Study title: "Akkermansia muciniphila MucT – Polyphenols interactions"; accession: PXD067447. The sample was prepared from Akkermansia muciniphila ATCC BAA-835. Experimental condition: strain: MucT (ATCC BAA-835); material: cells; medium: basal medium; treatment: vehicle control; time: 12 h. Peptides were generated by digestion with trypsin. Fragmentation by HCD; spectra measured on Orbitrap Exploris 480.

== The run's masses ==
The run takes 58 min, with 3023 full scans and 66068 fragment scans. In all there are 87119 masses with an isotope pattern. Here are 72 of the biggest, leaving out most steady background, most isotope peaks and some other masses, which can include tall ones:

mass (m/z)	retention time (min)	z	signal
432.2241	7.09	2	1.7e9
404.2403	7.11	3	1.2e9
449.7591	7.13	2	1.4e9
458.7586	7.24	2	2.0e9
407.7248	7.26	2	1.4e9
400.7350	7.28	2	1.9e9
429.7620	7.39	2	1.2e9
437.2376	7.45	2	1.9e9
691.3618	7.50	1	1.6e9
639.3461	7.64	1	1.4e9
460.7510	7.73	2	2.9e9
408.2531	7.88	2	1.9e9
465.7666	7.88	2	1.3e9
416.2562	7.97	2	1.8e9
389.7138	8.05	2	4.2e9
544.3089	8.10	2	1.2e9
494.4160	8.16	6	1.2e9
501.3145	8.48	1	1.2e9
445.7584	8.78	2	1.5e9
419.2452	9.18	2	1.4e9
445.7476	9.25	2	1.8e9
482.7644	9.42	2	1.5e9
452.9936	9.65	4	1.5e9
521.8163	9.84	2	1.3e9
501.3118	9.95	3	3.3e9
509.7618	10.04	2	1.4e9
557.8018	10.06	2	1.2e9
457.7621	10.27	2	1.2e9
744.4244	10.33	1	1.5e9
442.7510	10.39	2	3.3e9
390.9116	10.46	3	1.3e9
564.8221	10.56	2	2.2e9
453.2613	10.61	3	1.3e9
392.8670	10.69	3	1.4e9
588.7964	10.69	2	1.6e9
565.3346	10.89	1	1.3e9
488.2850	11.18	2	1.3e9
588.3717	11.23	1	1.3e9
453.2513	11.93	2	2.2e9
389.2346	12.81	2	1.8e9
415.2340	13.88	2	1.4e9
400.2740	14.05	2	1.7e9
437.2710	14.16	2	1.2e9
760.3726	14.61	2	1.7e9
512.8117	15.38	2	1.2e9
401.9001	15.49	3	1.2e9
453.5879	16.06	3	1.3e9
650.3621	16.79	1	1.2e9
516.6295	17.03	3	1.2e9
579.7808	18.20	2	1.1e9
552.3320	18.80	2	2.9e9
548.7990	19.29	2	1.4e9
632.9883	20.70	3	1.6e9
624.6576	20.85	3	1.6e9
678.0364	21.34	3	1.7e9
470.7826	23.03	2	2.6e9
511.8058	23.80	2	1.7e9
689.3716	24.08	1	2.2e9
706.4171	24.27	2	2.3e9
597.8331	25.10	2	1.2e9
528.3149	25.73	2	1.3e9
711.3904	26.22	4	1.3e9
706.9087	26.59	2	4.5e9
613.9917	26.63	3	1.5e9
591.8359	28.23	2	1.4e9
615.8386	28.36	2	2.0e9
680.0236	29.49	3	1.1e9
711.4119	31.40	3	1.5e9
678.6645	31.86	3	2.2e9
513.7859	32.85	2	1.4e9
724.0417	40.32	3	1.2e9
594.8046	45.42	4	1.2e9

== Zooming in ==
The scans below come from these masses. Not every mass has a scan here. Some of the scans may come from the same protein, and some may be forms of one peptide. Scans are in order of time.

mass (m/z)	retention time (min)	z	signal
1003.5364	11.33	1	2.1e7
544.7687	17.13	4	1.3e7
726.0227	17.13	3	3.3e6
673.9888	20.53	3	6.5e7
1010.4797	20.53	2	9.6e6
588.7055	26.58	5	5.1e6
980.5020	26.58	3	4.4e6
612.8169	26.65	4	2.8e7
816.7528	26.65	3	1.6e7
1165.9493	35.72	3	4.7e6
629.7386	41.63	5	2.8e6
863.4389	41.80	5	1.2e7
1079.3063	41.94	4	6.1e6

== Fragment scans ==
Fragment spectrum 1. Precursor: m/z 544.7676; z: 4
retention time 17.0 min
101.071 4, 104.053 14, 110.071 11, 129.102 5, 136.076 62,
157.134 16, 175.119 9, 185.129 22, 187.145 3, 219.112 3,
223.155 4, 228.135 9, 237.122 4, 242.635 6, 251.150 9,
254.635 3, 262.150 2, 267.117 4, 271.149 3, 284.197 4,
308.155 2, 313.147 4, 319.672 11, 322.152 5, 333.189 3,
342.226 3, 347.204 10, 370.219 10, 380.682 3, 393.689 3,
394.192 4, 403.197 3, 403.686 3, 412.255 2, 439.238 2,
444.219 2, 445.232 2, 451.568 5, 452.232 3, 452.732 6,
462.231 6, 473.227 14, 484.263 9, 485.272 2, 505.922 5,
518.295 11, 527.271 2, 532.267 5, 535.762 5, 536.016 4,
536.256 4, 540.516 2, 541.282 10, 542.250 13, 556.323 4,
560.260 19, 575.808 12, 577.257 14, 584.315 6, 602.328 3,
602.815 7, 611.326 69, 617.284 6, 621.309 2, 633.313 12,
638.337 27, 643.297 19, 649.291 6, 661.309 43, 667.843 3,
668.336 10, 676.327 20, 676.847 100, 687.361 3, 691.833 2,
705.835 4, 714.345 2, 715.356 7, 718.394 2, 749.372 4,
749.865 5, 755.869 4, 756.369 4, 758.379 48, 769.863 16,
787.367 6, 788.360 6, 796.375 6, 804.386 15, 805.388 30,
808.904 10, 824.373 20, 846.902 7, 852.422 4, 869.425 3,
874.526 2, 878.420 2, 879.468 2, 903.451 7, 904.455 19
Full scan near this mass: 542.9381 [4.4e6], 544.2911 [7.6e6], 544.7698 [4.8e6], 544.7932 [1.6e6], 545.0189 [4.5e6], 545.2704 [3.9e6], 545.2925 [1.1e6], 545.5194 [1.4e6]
Candidates: {"RGGVCSTYMADRLQPGHTAR": 0.99}
From: assimilatory sulfite reductase (NADPH) (Amuc_0631, B2UPJ1)
Ion assignments:
y12^2+: 676.847
y11^2+: 611.326
imm(Y): 136.076
y13^2+: 758.379
b7: 661.309
y6: 638.337
b8: 824.373
b7-H2O: 643.297
b6: 560.260
b14^2+: 769.863
b5: 473.227
imm(M): 104.053
b6-H2O: 542.250
y10^2+: 575.808
a7: 633.313
imm(H): 110.071
y9^2+: 518.295
y6^2+: 319.672
b4: 370.219
y14^2+: 808.904
y5: 541.282
y12-NH3^2+: 668.336
y3: 347.204
y4: 484.263
y1: 175.119
b16^2+: 846.902
y11-NH3^2+: 602.815
b12^2+: 649.291
y4^2+: 242.635
a8: 796.375
a6: 532.267
b7-H2O^2+: 322.152
y13^3+: 505.922
y12^3+: 451.568
y13-NH3^2+: 749.865
b13^2+: 705.835
imm(Q): 101.071
y7-NH3: 749.372
b5^2+: 237.122
y15^2+: 852.422
b8-H2O^2+: 403.686
a4: 342.226
b3: 271.149
y12-H2O^2+: 667.843
parent-NH3^4+: 540.516
a5: 445.232
y6-NH3: 621.309
Probably mixed in: ALVQVDEASR, charge 2, m/z 544.29; its peaks: b2 185.129, y2 262.150, b3 284.197, y3 333.189, b4 412.255, y4 462.231, y5 577.257, y6 676.327, y7 804.386, y8 903.451

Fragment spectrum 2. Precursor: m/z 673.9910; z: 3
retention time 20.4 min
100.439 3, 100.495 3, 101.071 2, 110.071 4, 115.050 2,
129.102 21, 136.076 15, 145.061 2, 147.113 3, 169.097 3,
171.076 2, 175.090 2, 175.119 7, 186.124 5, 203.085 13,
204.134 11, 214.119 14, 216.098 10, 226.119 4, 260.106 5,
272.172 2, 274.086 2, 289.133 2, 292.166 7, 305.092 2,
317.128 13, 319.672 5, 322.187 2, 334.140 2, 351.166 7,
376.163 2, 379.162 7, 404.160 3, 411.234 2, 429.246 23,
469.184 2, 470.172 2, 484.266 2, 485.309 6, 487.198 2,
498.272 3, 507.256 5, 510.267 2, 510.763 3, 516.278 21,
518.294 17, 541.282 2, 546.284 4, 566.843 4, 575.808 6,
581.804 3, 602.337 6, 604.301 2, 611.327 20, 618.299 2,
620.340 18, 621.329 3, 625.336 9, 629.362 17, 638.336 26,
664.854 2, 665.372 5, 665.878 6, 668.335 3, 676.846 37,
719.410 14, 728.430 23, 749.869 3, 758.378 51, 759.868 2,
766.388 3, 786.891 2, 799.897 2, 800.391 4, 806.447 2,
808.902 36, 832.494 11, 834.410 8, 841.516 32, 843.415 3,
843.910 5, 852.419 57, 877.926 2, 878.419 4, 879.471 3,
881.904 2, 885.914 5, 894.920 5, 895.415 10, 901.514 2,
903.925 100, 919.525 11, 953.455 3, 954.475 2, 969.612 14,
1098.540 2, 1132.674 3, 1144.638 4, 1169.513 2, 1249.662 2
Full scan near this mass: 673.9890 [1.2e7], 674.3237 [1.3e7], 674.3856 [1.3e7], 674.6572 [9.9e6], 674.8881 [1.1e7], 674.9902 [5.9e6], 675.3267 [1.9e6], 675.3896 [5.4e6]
Compared with scan 1, this peptide measures about 156.09 Da lighter. Recurring here: scan 1's y6^2+, y9^2+, y10^2+, y11^2+, y12^2+, y13^2+, y14^2+ and y15^2+. Shifted by that mass: that scan's b5 to 317.128 (b4 here), b6 to 404.160 (b5 here).
Candidates: {"GGVCSTYMADRLQPGHTAR": 0.99}
From: assimilatory sulfite reductase (NADPH) (Amuc_0631, B2UPJ1)
Ion assignments:
y16^2+: 903.925
y15^2+: 852.419
y13^2+: 758.378
y12^2+: 676.846
y14^2+: 808.902
y6: 638.336
y11^2+: 611.327
y9^2+: 518.294
imm(Y): 136.076
b3: 214.119
b4: 317.128
internal VC: 203.085
y16-NH3^2+: 895.415
y1: 175.119
y10^2+: 575.808
y15-NH3^2+: 843.910
y16-H2O^2+: 894.920
a3: 186.124
y6^2+: 319.672
internal GVC: 260.106
y14-NH3^2+: 800.391
imm(H): 110.071
internal QP: 226.119
y17^2+: 953.455
y15-H2O^2+: 843.415
y12-NH3^2+: 668.335
y13-NH3^2+: 749.869
y7: 766.388
b5: 404.160
y14-H2O^2+: 799.897
internal VC-CO: 175.090
y5: 541.282
imm(Q): 101.071
b6-H2O: 487.198
b2: 115.050
a4: 289.133
a5: 376.163
y4: 484.266
Probably mixed in: SGAYKLVISPQGK, charge 2, m/z 674.39; its peaks: b2 145.061, y1 147.113, y2 204.134, b3 216.098, b4 379.162, y4 429.246, b5 507.256, y5 516.278, b6 620.340, y6 629.362, b7 719.410, y7 728.430, b8 832.494, y8 841.516, b9 919.525, y9 969.612, y10 1132.674, b11 1144.638

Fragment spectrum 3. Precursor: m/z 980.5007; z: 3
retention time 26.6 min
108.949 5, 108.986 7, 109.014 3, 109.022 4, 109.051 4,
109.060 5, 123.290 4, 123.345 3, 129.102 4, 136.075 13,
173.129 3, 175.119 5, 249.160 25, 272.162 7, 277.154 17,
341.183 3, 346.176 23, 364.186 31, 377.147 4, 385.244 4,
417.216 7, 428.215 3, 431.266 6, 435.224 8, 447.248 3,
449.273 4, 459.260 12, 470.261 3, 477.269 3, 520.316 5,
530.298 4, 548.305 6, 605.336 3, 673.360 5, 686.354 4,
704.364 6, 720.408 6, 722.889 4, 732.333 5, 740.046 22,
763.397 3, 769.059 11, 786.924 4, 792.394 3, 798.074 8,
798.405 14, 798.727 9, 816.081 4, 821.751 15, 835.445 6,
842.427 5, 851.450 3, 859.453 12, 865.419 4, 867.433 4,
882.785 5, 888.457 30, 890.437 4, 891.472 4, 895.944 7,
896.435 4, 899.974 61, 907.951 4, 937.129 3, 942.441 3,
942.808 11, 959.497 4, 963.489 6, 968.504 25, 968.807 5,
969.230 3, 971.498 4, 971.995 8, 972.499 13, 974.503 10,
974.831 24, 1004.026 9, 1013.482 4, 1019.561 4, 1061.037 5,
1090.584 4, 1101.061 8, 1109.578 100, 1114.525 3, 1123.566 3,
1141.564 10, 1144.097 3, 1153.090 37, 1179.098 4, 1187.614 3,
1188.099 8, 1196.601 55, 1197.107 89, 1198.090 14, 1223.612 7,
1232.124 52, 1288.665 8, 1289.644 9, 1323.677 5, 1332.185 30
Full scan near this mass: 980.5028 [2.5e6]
Candidates: {"LYSIASSPNAHPEQVHLCVGAVRYTAR": 0.99}
From: assimilatory sulfite reductase (NADPH) (Amuc_0631, B2UPJ1)
Ion assignments:
y20^2+: 1109.578
y22^2+ isotope: 1197.107
y16^2+: 899.974
y22^2+: 1196.601
y23^2+: 1232.124
y21^2+: 1153.090
b3: 364.186
y25^3+: 888.457
y25^2+: 1332.185
y17^2+: 968.504
a2: 249.160
parent-NH3^3+: 974.831
b3-H2O: 346.176
b2: 277.154
imm(Y): 136.075
b4-H2O: 459.260
y26^3+: 942.808
parent-H2O^3+: 974.503
b11: 1141.564
y18^2+: 1004.026
internal YSIA: 435.224
y20-NH3^2+: 1101.061
y22-NH3^2+: 1188.099
y24^2+: 1288.665
internal SIA: 272.162
y23-NH3^2+: 1223.612
b7-H2O: 704.364
b5: 548.305
y12^2+: 673.360
y19^2+: 1061.037
y25-NH3^2+: 1323.677
y15-H2O^2+: 842.427
y1: 175.119
a5: 520.316
b5-H2O: 530.298
y16-NH3^2+: 891.472
a4: 449.273
y14^2+: 786.924
y13^2+: 722.889
y17-H2O^2+: 959.497
b11-H2O: 1123.566
y21-H2O^2+: 1144.097
y22-H2O^2+: 1187.614
y15^2+: 851.450
y8^2+: 447.248
b4: 477.269

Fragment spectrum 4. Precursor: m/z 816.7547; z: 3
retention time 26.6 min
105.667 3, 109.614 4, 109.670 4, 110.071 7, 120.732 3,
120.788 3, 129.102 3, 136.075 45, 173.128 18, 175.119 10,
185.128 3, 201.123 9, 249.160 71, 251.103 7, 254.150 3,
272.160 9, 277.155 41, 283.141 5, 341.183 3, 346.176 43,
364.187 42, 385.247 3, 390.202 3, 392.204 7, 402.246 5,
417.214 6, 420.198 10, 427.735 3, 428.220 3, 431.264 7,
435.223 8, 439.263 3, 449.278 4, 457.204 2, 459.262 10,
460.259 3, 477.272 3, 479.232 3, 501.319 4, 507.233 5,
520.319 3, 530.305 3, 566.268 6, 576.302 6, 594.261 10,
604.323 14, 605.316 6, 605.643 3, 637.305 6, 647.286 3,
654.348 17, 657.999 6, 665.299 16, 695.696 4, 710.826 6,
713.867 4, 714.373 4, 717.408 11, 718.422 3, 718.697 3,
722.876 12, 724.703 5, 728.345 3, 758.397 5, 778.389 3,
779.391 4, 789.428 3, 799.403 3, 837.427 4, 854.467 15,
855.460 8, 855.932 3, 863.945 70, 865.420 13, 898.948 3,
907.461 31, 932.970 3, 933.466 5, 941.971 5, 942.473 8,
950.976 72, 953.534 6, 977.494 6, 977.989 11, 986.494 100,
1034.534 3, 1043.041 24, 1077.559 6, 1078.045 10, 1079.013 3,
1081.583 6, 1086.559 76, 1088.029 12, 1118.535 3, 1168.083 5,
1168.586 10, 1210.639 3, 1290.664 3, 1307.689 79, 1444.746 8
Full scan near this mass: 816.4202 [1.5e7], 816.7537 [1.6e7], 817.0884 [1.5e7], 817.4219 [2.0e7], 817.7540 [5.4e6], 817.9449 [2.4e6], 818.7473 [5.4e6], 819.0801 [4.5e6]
Compared with scan 3, this peptide measures about 491.24 Da lighter. The peaks in common include scan 3's b2, b3, b4 and y1. Shifted by that mass, divided by the ion's charge: that scan's y12^2+ to 427.735 (y8^2+ here), y16^2+ to 654.348 (y12^2+ here), y17^2+ to 722.876 (y13^2+ here), y18^2+ to 758.397 (y14^2+ here), y20^2+ to 863.945 (y16^2+ here).
Candidates: {"LYSIASSPNAHPEQVHLCVGAVR": 0.99}
From: assimilatory sulfite reductase (NADPH) (Amuc_0631, B2UPJ1)
Ion assignments:
y19^2+: 986.494
y12: 1307.689
y21^2+: 1086.559
y18^2+: 950.976
a2: 249.160
y16^2+: 863.945
imm(Y): 136.075
b3-H2O: 346.176
b3: 364.187
b2: 277.155
y17^2+: 907.461
y20^2+: 1043.041
internal SI-CO: 173.128
y12^2+: 654.348
y8: 854.467
y6: 604.323
b21^2+: 1088.029
y13^2+: 722.876
y19-NH3^2+: 977.989
y7: 717.408
y1: 175.119
y21-NH3^2+: 1078.045
b4-H2O: 459.262
y22^2+ isotope: 1168.586
internal PNAH: 420.198
internal SI: 201.123
internal SIA: 272.160
internal YSIA: 435.223
y18-H2O^2+ isotope: 942.473
y13: 1444.746
imm(H): 110.071
internal YS: 251.103
y19-H2O^2+: 977.494
y9: 953.534
y14^2+: 758.397
b9: 933.466
y18-H2O^2+: 941.971
internal PNA: 283.141
y22^2+: 1168.083
y21^3+: 724.703
y4: 402.246
a4: 449.278
y20^3+: 695.696
y13-H2O^2+ isotope: 714.373
y13-H2O^2+: 713.867
y5: 501.319
y11: 1210.639
y8^2+: 427.735
internal IA: 185.128
y17-NH3^2+: 898.948
b4: 477.272
y12-NH3: 1290.664
internal SIA-H2O: 254.150

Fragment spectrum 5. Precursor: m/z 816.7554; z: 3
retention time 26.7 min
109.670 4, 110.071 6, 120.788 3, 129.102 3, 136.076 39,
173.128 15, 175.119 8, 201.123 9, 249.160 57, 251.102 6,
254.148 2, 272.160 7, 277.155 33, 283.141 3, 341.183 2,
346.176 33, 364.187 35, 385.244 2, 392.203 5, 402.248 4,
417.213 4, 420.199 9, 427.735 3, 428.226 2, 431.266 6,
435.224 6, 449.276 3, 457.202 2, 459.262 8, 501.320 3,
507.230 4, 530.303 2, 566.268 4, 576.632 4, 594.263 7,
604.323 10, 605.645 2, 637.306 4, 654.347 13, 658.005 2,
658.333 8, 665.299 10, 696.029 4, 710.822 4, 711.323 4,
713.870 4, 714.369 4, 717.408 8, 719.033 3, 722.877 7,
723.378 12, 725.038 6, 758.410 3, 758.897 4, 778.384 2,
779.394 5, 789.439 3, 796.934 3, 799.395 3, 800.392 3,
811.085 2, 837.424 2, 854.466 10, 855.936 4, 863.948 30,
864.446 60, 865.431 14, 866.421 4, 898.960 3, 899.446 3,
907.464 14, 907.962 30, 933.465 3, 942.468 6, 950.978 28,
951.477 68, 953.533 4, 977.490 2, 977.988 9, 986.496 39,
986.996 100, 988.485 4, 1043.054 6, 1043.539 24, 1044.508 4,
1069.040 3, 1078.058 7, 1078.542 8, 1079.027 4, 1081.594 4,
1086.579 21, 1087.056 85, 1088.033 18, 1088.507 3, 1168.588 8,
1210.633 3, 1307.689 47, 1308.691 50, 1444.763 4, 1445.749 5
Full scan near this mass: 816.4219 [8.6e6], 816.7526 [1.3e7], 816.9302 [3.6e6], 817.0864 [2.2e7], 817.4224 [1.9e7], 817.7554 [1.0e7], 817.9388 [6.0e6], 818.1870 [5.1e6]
Same precursor as scan 4 and at about the same time. Recurring here: that scan's y12, y12^2+, y13, y13^2+, y16^2+, y17^2+, y18^2+ and y19^2+.
Candidates: {"LYSIASSPNAHPEQVHLCVGAVR": 0.99}
From: assimilatory sulfite reductase (NADPH) (Amuc_0631, B2UPJ1)
Ion assignments:
y16^2+ isotope: 864.446
a2: 249.160
y12 isotope: 1308.691
y12: 1307.689
y19^2+: 986.496
imm(Y): 136.076
b3: 364.187
b2: 277.155
b3-H2O: 346.176
y16^2+: 863.948
y18^2+: 950.978
b21^2+: 1088.033
internal SI-CO: 173.128
y17^2+: 907.464
y12^2+: 654.347
y13^2+ isotope: 723.378
y8: 854.466
y6: 604.323
y19-NH3^2+: 977.988
internal PNAH: 420.199
internal SI: 201.123
y1: 175.119
y7: 717.408
b4-H2O: 459.262
internal SIA: 272.160
y13^2+: 722.877
internal YS: 251.102
internal YSIA: 435.224
y18-NH3^2+: 942.468
imm(H): 110.071
y4: 402.248
b16^2+: 866.421
b21-H2O^2+: 1079.027
y13: 1444.763
y9: 953.533
y10: 1081.594
y13-NH3^2+: 714.369
y13-H2O^2+: 713.870
internal PNA: 283.141
b9: 933.465
y8^2+: 427.735
y11: 1210.633
y5: 501.320
parent-NH3^3+: 811.085
y19-H2O^2+: 977.490
internal SIA-H2O: 254.148
b5-H2O: 530.303

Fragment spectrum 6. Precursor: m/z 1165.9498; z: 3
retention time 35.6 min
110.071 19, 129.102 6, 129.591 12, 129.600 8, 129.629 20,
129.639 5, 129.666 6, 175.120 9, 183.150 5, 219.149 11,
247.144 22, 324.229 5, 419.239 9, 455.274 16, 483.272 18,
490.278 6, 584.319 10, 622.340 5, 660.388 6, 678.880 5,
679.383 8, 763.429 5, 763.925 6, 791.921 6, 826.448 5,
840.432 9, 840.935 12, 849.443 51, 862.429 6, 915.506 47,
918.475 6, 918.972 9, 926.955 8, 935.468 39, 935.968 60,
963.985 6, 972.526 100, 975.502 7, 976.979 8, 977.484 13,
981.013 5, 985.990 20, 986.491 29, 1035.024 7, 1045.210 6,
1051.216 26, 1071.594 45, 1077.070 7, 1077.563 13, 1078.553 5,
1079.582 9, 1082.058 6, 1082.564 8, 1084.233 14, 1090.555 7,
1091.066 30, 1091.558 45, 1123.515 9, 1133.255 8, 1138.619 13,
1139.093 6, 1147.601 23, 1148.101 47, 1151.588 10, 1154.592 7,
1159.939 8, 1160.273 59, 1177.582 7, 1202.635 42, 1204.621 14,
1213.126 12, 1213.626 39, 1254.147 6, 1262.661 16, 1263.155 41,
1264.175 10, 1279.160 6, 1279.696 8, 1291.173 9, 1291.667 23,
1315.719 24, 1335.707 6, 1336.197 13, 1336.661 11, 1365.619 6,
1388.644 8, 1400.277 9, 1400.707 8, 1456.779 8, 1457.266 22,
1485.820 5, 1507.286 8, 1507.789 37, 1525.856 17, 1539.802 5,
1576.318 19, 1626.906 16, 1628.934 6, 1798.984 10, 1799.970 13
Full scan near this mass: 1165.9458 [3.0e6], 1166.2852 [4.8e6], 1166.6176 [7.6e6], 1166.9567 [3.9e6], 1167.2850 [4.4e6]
Candidates: {"VFVHTNKNFRLPEDGDTPIIMVGPGTGIAPFR": 0.99}
From: assimilatory sulfite reductase (NADPH) (Amuc_0631, B2UPJ1)
Ion assignments:
y10: 972.526
b16^2+ isotope: 935.968
parent-NH3^3+: 1160.273
b14^2+: 849.443
y9: 915.506
b20^2+ isotope: 1148.101
y11: 1071.594
b19^2+ isotope: 1091.558
y12: 1202.635
b22^2+ isotope: 1263.155
b16^2+: 935.468
b19^2+: 1091.066
b17^2+ isotope: 986.491
y13: 1315.719
b20^2+: 1147.601
b23^2+ isotope: 1291.667
b2: 247.144
b17^2+: 985.990
imm(H): 110.071
b4: 483.272
y15: 1525.856
b22^2+: 1262.661
y16: 1626.906
a4: 455.274
b21-NH3^2+: 1204.621
b17-NH3^2+: 977.484
b21^2+: 1213.126
b14-NH3^2+: 840.935
a2: 219.149
b5: 584.319
b23^2+: 1291.173
y1: 175.120
b14-H2O^2+: 840.432
y3: 419.239
parent-H2O^3+: 1159.939
b16-NH3^2+: 926.955
b19-H2O^2+ isotope: 1082.564
y28^2+: 1507.286
b17-H2O^2+: 976.979
b11^2+ isotope: 679.383
y6: 660.388
y4: 490.278
y15^2+ isotope: 763.925
b22-NH3^2+: 1254.147
b20-NH3^2+: 1139.093
b13^2+: 791.921
b19-H2O^2+: 1082.058
b10^2+: 622.340
y15^2+: 763.429
internal PII: 324.229
b7: 826.448
b11^2+: 678.880

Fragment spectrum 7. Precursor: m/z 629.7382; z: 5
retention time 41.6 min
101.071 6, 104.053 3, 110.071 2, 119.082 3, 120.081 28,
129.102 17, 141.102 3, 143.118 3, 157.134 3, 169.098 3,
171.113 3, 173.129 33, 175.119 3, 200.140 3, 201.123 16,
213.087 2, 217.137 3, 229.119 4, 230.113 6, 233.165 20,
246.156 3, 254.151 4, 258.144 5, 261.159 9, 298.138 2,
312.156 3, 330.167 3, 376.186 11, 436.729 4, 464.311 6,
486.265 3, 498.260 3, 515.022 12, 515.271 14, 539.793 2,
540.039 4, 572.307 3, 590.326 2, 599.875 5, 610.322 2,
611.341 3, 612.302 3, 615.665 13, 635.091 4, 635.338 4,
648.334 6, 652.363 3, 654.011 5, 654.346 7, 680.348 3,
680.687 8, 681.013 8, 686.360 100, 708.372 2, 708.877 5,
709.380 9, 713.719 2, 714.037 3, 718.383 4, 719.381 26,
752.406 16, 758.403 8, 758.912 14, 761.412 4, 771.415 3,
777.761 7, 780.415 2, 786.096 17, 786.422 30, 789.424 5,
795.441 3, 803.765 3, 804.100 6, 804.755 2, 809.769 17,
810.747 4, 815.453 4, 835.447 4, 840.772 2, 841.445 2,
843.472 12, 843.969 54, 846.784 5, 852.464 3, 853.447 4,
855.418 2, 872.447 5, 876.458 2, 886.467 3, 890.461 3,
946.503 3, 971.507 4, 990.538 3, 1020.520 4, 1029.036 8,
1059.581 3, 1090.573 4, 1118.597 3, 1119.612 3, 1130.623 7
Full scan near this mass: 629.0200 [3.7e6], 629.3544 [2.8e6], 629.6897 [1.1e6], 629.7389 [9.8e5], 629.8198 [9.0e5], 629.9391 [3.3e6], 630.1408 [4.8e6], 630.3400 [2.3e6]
Candidates: unidentified

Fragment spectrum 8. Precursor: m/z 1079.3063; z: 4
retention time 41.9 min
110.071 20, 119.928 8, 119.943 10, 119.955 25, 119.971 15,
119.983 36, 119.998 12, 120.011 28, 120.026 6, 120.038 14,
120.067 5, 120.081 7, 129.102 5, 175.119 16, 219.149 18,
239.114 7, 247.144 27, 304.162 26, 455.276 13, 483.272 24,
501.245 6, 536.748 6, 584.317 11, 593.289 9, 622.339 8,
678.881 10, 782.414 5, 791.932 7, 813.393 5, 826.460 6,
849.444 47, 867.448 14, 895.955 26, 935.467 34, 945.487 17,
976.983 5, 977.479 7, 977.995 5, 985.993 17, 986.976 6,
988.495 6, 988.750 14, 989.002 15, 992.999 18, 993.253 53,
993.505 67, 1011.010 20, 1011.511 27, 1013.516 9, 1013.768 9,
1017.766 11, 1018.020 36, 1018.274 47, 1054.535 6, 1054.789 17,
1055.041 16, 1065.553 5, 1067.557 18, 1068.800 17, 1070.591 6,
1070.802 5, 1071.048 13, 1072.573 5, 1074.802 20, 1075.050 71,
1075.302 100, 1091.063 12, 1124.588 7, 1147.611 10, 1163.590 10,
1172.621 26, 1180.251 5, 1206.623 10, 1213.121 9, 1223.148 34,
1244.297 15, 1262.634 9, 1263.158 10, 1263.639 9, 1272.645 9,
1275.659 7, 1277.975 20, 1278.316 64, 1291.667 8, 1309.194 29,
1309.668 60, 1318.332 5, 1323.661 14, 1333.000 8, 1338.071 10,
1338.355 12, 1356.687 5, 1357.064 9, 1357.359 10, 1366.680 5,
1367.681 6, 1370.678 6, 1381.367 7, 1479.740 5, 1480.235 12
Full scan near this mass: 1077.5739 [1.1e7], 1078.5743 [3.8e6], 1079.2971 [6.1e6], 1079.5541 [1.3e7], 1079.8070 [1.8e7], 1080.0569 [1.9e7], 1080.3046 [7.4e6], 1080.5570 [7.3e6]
Compared with scan 6, this peptide measures about 818.37 Da heavier. Recurring here: that scan's b13^2+, b14^2+, b16^2+, b17^2+, b19^2+, b20^2+, b21^2+ and y1. Shifted by that mass, divided by the ion's charge: scan 6's y15^2+ to 1172.621 (y21^2+ here).
Candidates: {"VFVHTNKNFRLPEDGDTPIIMVGPGTGIAPFRAFWEER": 0.99}
From: assimilatory sulfite reductase (NADPH) (Amuc_0631, B2UPJ1)
Ion assignments:
parent-NH3^4+ isotope: 1075.302
parent-NH3^4+: 1075.050
y7: 993.505
y34^3+ isotope: 1278.316
y35^4+ isotope: 993.253
y36^4+ 2nd isotope: 1018.274
b14^2+: 849.444
y36^4+ isotope: 1018.020
y22^2+: 1223.148
b16^2+: 935.467
y18^2+ isotope: 1011.511
b2: 247.144
y21^2+: 1172.621
y16^2+: 895.955
y2: 304.162
b4: 483.272
imm(H): 110.071
y34^3+: 1277.975
parent-H2O^4+: 1074.802
y18^2+: 1011.010
y35^4+: 992.999
a2: 219.149
y19^2+: 1067.557
y17^2+: 945.487
y37^4+ isotope: 1054.789
b17^2+: 985.993
y1: 175.119
y37^4+ 2nd isotope: 1055.041
y33^3+: 1244.297
y15^2+: 867.448
y35^3+: 1323.661
a4: 455.276
b19^2+: 1091.063
y27^2+ isotope: 1480.235
b5: 584.317
y36^4+: 1017.766
y31^3+: 1163.590
b11^2+: 678.881
b20^2+: 1147.611
b21^2+: 1213.121
b10^2+: 622.339
internal HT: 239.114
b17-NH3^2+: 977.479
imm(F): 120.081
b13^2+: 791.932
y37^4+: 1054.535
b7: 826.460
y27^2+: 1479.740
y36^3+: 1356.687
b17-H2O^2+: 976.983
y25^2+: 1366.680

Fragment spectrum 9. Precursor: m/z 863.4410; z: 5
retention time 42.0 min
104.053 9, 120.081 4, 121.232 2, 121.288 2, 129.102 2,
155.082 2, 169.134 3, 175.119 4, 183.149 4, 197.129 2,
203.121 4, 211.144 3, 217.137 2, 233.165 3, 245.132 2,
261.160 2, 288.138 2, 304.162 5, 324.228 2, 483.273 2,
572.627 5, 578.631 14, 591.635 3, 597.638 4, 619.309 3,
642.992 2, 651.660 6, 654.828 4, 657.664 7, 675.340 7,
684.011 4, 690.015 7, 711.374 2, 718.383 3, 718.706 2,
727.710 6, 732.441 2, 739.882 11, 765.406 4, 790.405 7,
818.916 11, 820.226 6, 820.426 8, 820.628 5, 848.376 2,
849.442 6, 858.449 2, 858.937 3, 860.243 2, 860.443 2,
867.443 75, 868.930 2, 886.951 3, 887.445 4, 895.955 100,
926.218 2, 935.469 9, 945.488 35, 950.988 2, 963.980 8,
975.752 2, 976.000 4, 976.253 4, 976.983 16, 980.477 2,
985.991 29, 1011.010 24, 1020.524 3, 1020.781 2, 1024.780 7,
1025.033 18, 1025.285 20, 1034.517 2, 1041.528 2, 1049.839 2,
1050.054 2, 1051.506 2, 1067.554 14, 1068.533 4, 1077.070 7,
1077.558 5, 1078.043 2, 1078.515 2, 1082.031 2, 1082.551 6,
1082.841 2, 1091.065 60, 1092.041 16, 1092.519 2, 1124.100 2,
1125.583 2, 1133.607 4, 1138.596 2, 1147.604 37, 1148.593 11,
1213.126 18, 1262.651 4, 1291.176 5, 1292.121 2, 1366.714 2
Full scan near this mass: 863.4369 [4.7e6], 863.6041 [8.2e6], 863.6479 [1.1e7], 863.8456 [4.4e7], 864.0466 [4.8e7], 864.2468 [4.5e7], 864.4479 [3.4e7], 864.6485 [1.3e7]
Candidates: {"VFVHTNKNFRLPEDGNTPIIMVGPGTGIAPFRAFWEER": 0.90}
From: a variant or close relative of assimilatory sulfite reductase (NADPH) (Amuc_0631, B2UPJ1)
Ion assignments:
y16^2+: 895.955
y15^2+: 867.443
y17^2+: 945.488
y18^2+: 1011.010
b17-NH3^2+: 976.983
y15^3+: 578.631
y19^2+: 1067.554
y12^2+: 739.882
y14^2+: 818.916
imm(M): 104.053
y13^2+: 790.405
b14^2+: 849.442
y2: 304.162
y10^2+: 654.828
y16^3+: 597.638
y16-NH3^2+: 887.445
imm(F): 120.081
y1: 175.119
internal LP-CO: 183.149
y9^2+: 619.309
y16-H2O^2+: 886.951
y15-NH3^2+: 858.937
internal LP: 211.144
internal IM: 245.132
b20-NH3^2+: 1138.596
y11^2+: 711.374
internal IM-CO: 217.137
internal PII: 324.228
internal MVG: 288.138
y20^2+: 1124.100
internal GP: 155.082
b4: 483.273

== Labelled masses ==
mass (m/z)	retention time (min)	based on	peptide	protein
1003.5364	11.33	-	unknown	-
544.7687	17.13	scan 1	RGGVCSTYMADRLQPGHTAR	assimilatory sulfite reductase (NADPH) (B2UPJ1)
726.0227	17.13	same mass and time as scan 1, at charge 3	RGGVCSTYMADRLQPGHTAR	assimilatory sulfite reductase (NADPH) (B2UPJ1)
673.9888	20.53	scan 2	GGVCSTYMADRLQPGHTAR	assimilatory sulfite reductase (NADPH) (B2UPJ1)
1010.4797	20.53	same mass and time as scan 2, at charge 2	GGVCSTYMADRLQPGHTAR	assimilatory sulfite reductase (NADPH) (B2UPJ1)
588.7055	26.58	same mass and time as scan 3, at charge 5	LYSIASSPNAHPEQVHLCVGAVRYTAR	assimilatory sulfite reductase (NADPH) (B2UPJ1)
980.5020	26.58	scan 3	LYSIASSPNAHPEQVHLCVGAVRYTAR	assimilatory sulfite reductase (NADPH) (B2UPJ1)
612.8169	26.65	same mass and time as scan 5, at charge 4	LYSIASSPNAHPEQVHLCVGAVR	assimilatory sulfite reductase (NADPH) (B2UPJ1)
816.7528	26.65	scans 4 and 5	LYSIASSPNAHPEQVHLCVGAVR	assimilatory sulfite reductase (NADPH) (B2UPJ1)
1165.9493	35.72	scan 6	VFVHTNKNFRLPEDGDTPIIMVGPGTGIAPFR	assimilatory sulfite reductase (NADPH) (B2UPJ1)
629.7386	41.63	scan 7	unknown	-
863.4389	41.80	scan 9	VFVHTNKNFRLPEDGNTPIIMVGPGTGIAPFRAFWEER	a variant or close relative of assimilatory sulfite reductase (NADPH) (B2UPJ1)
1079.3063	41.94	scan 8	VFVHTNKNFRLPEDGDTPIIMVGPGTGIAPFRAFWEER	assimilatory sulfite reductase (NADPH) (B2UPJ1)

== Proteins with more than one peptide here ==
- Scans 1, 2, 3, 4, 5, 6, 8 and 9: 7 peptides of assimilatory sulfite reductase (NADPH) (Amuc_0631, B2UPJ1) or of its close relatives.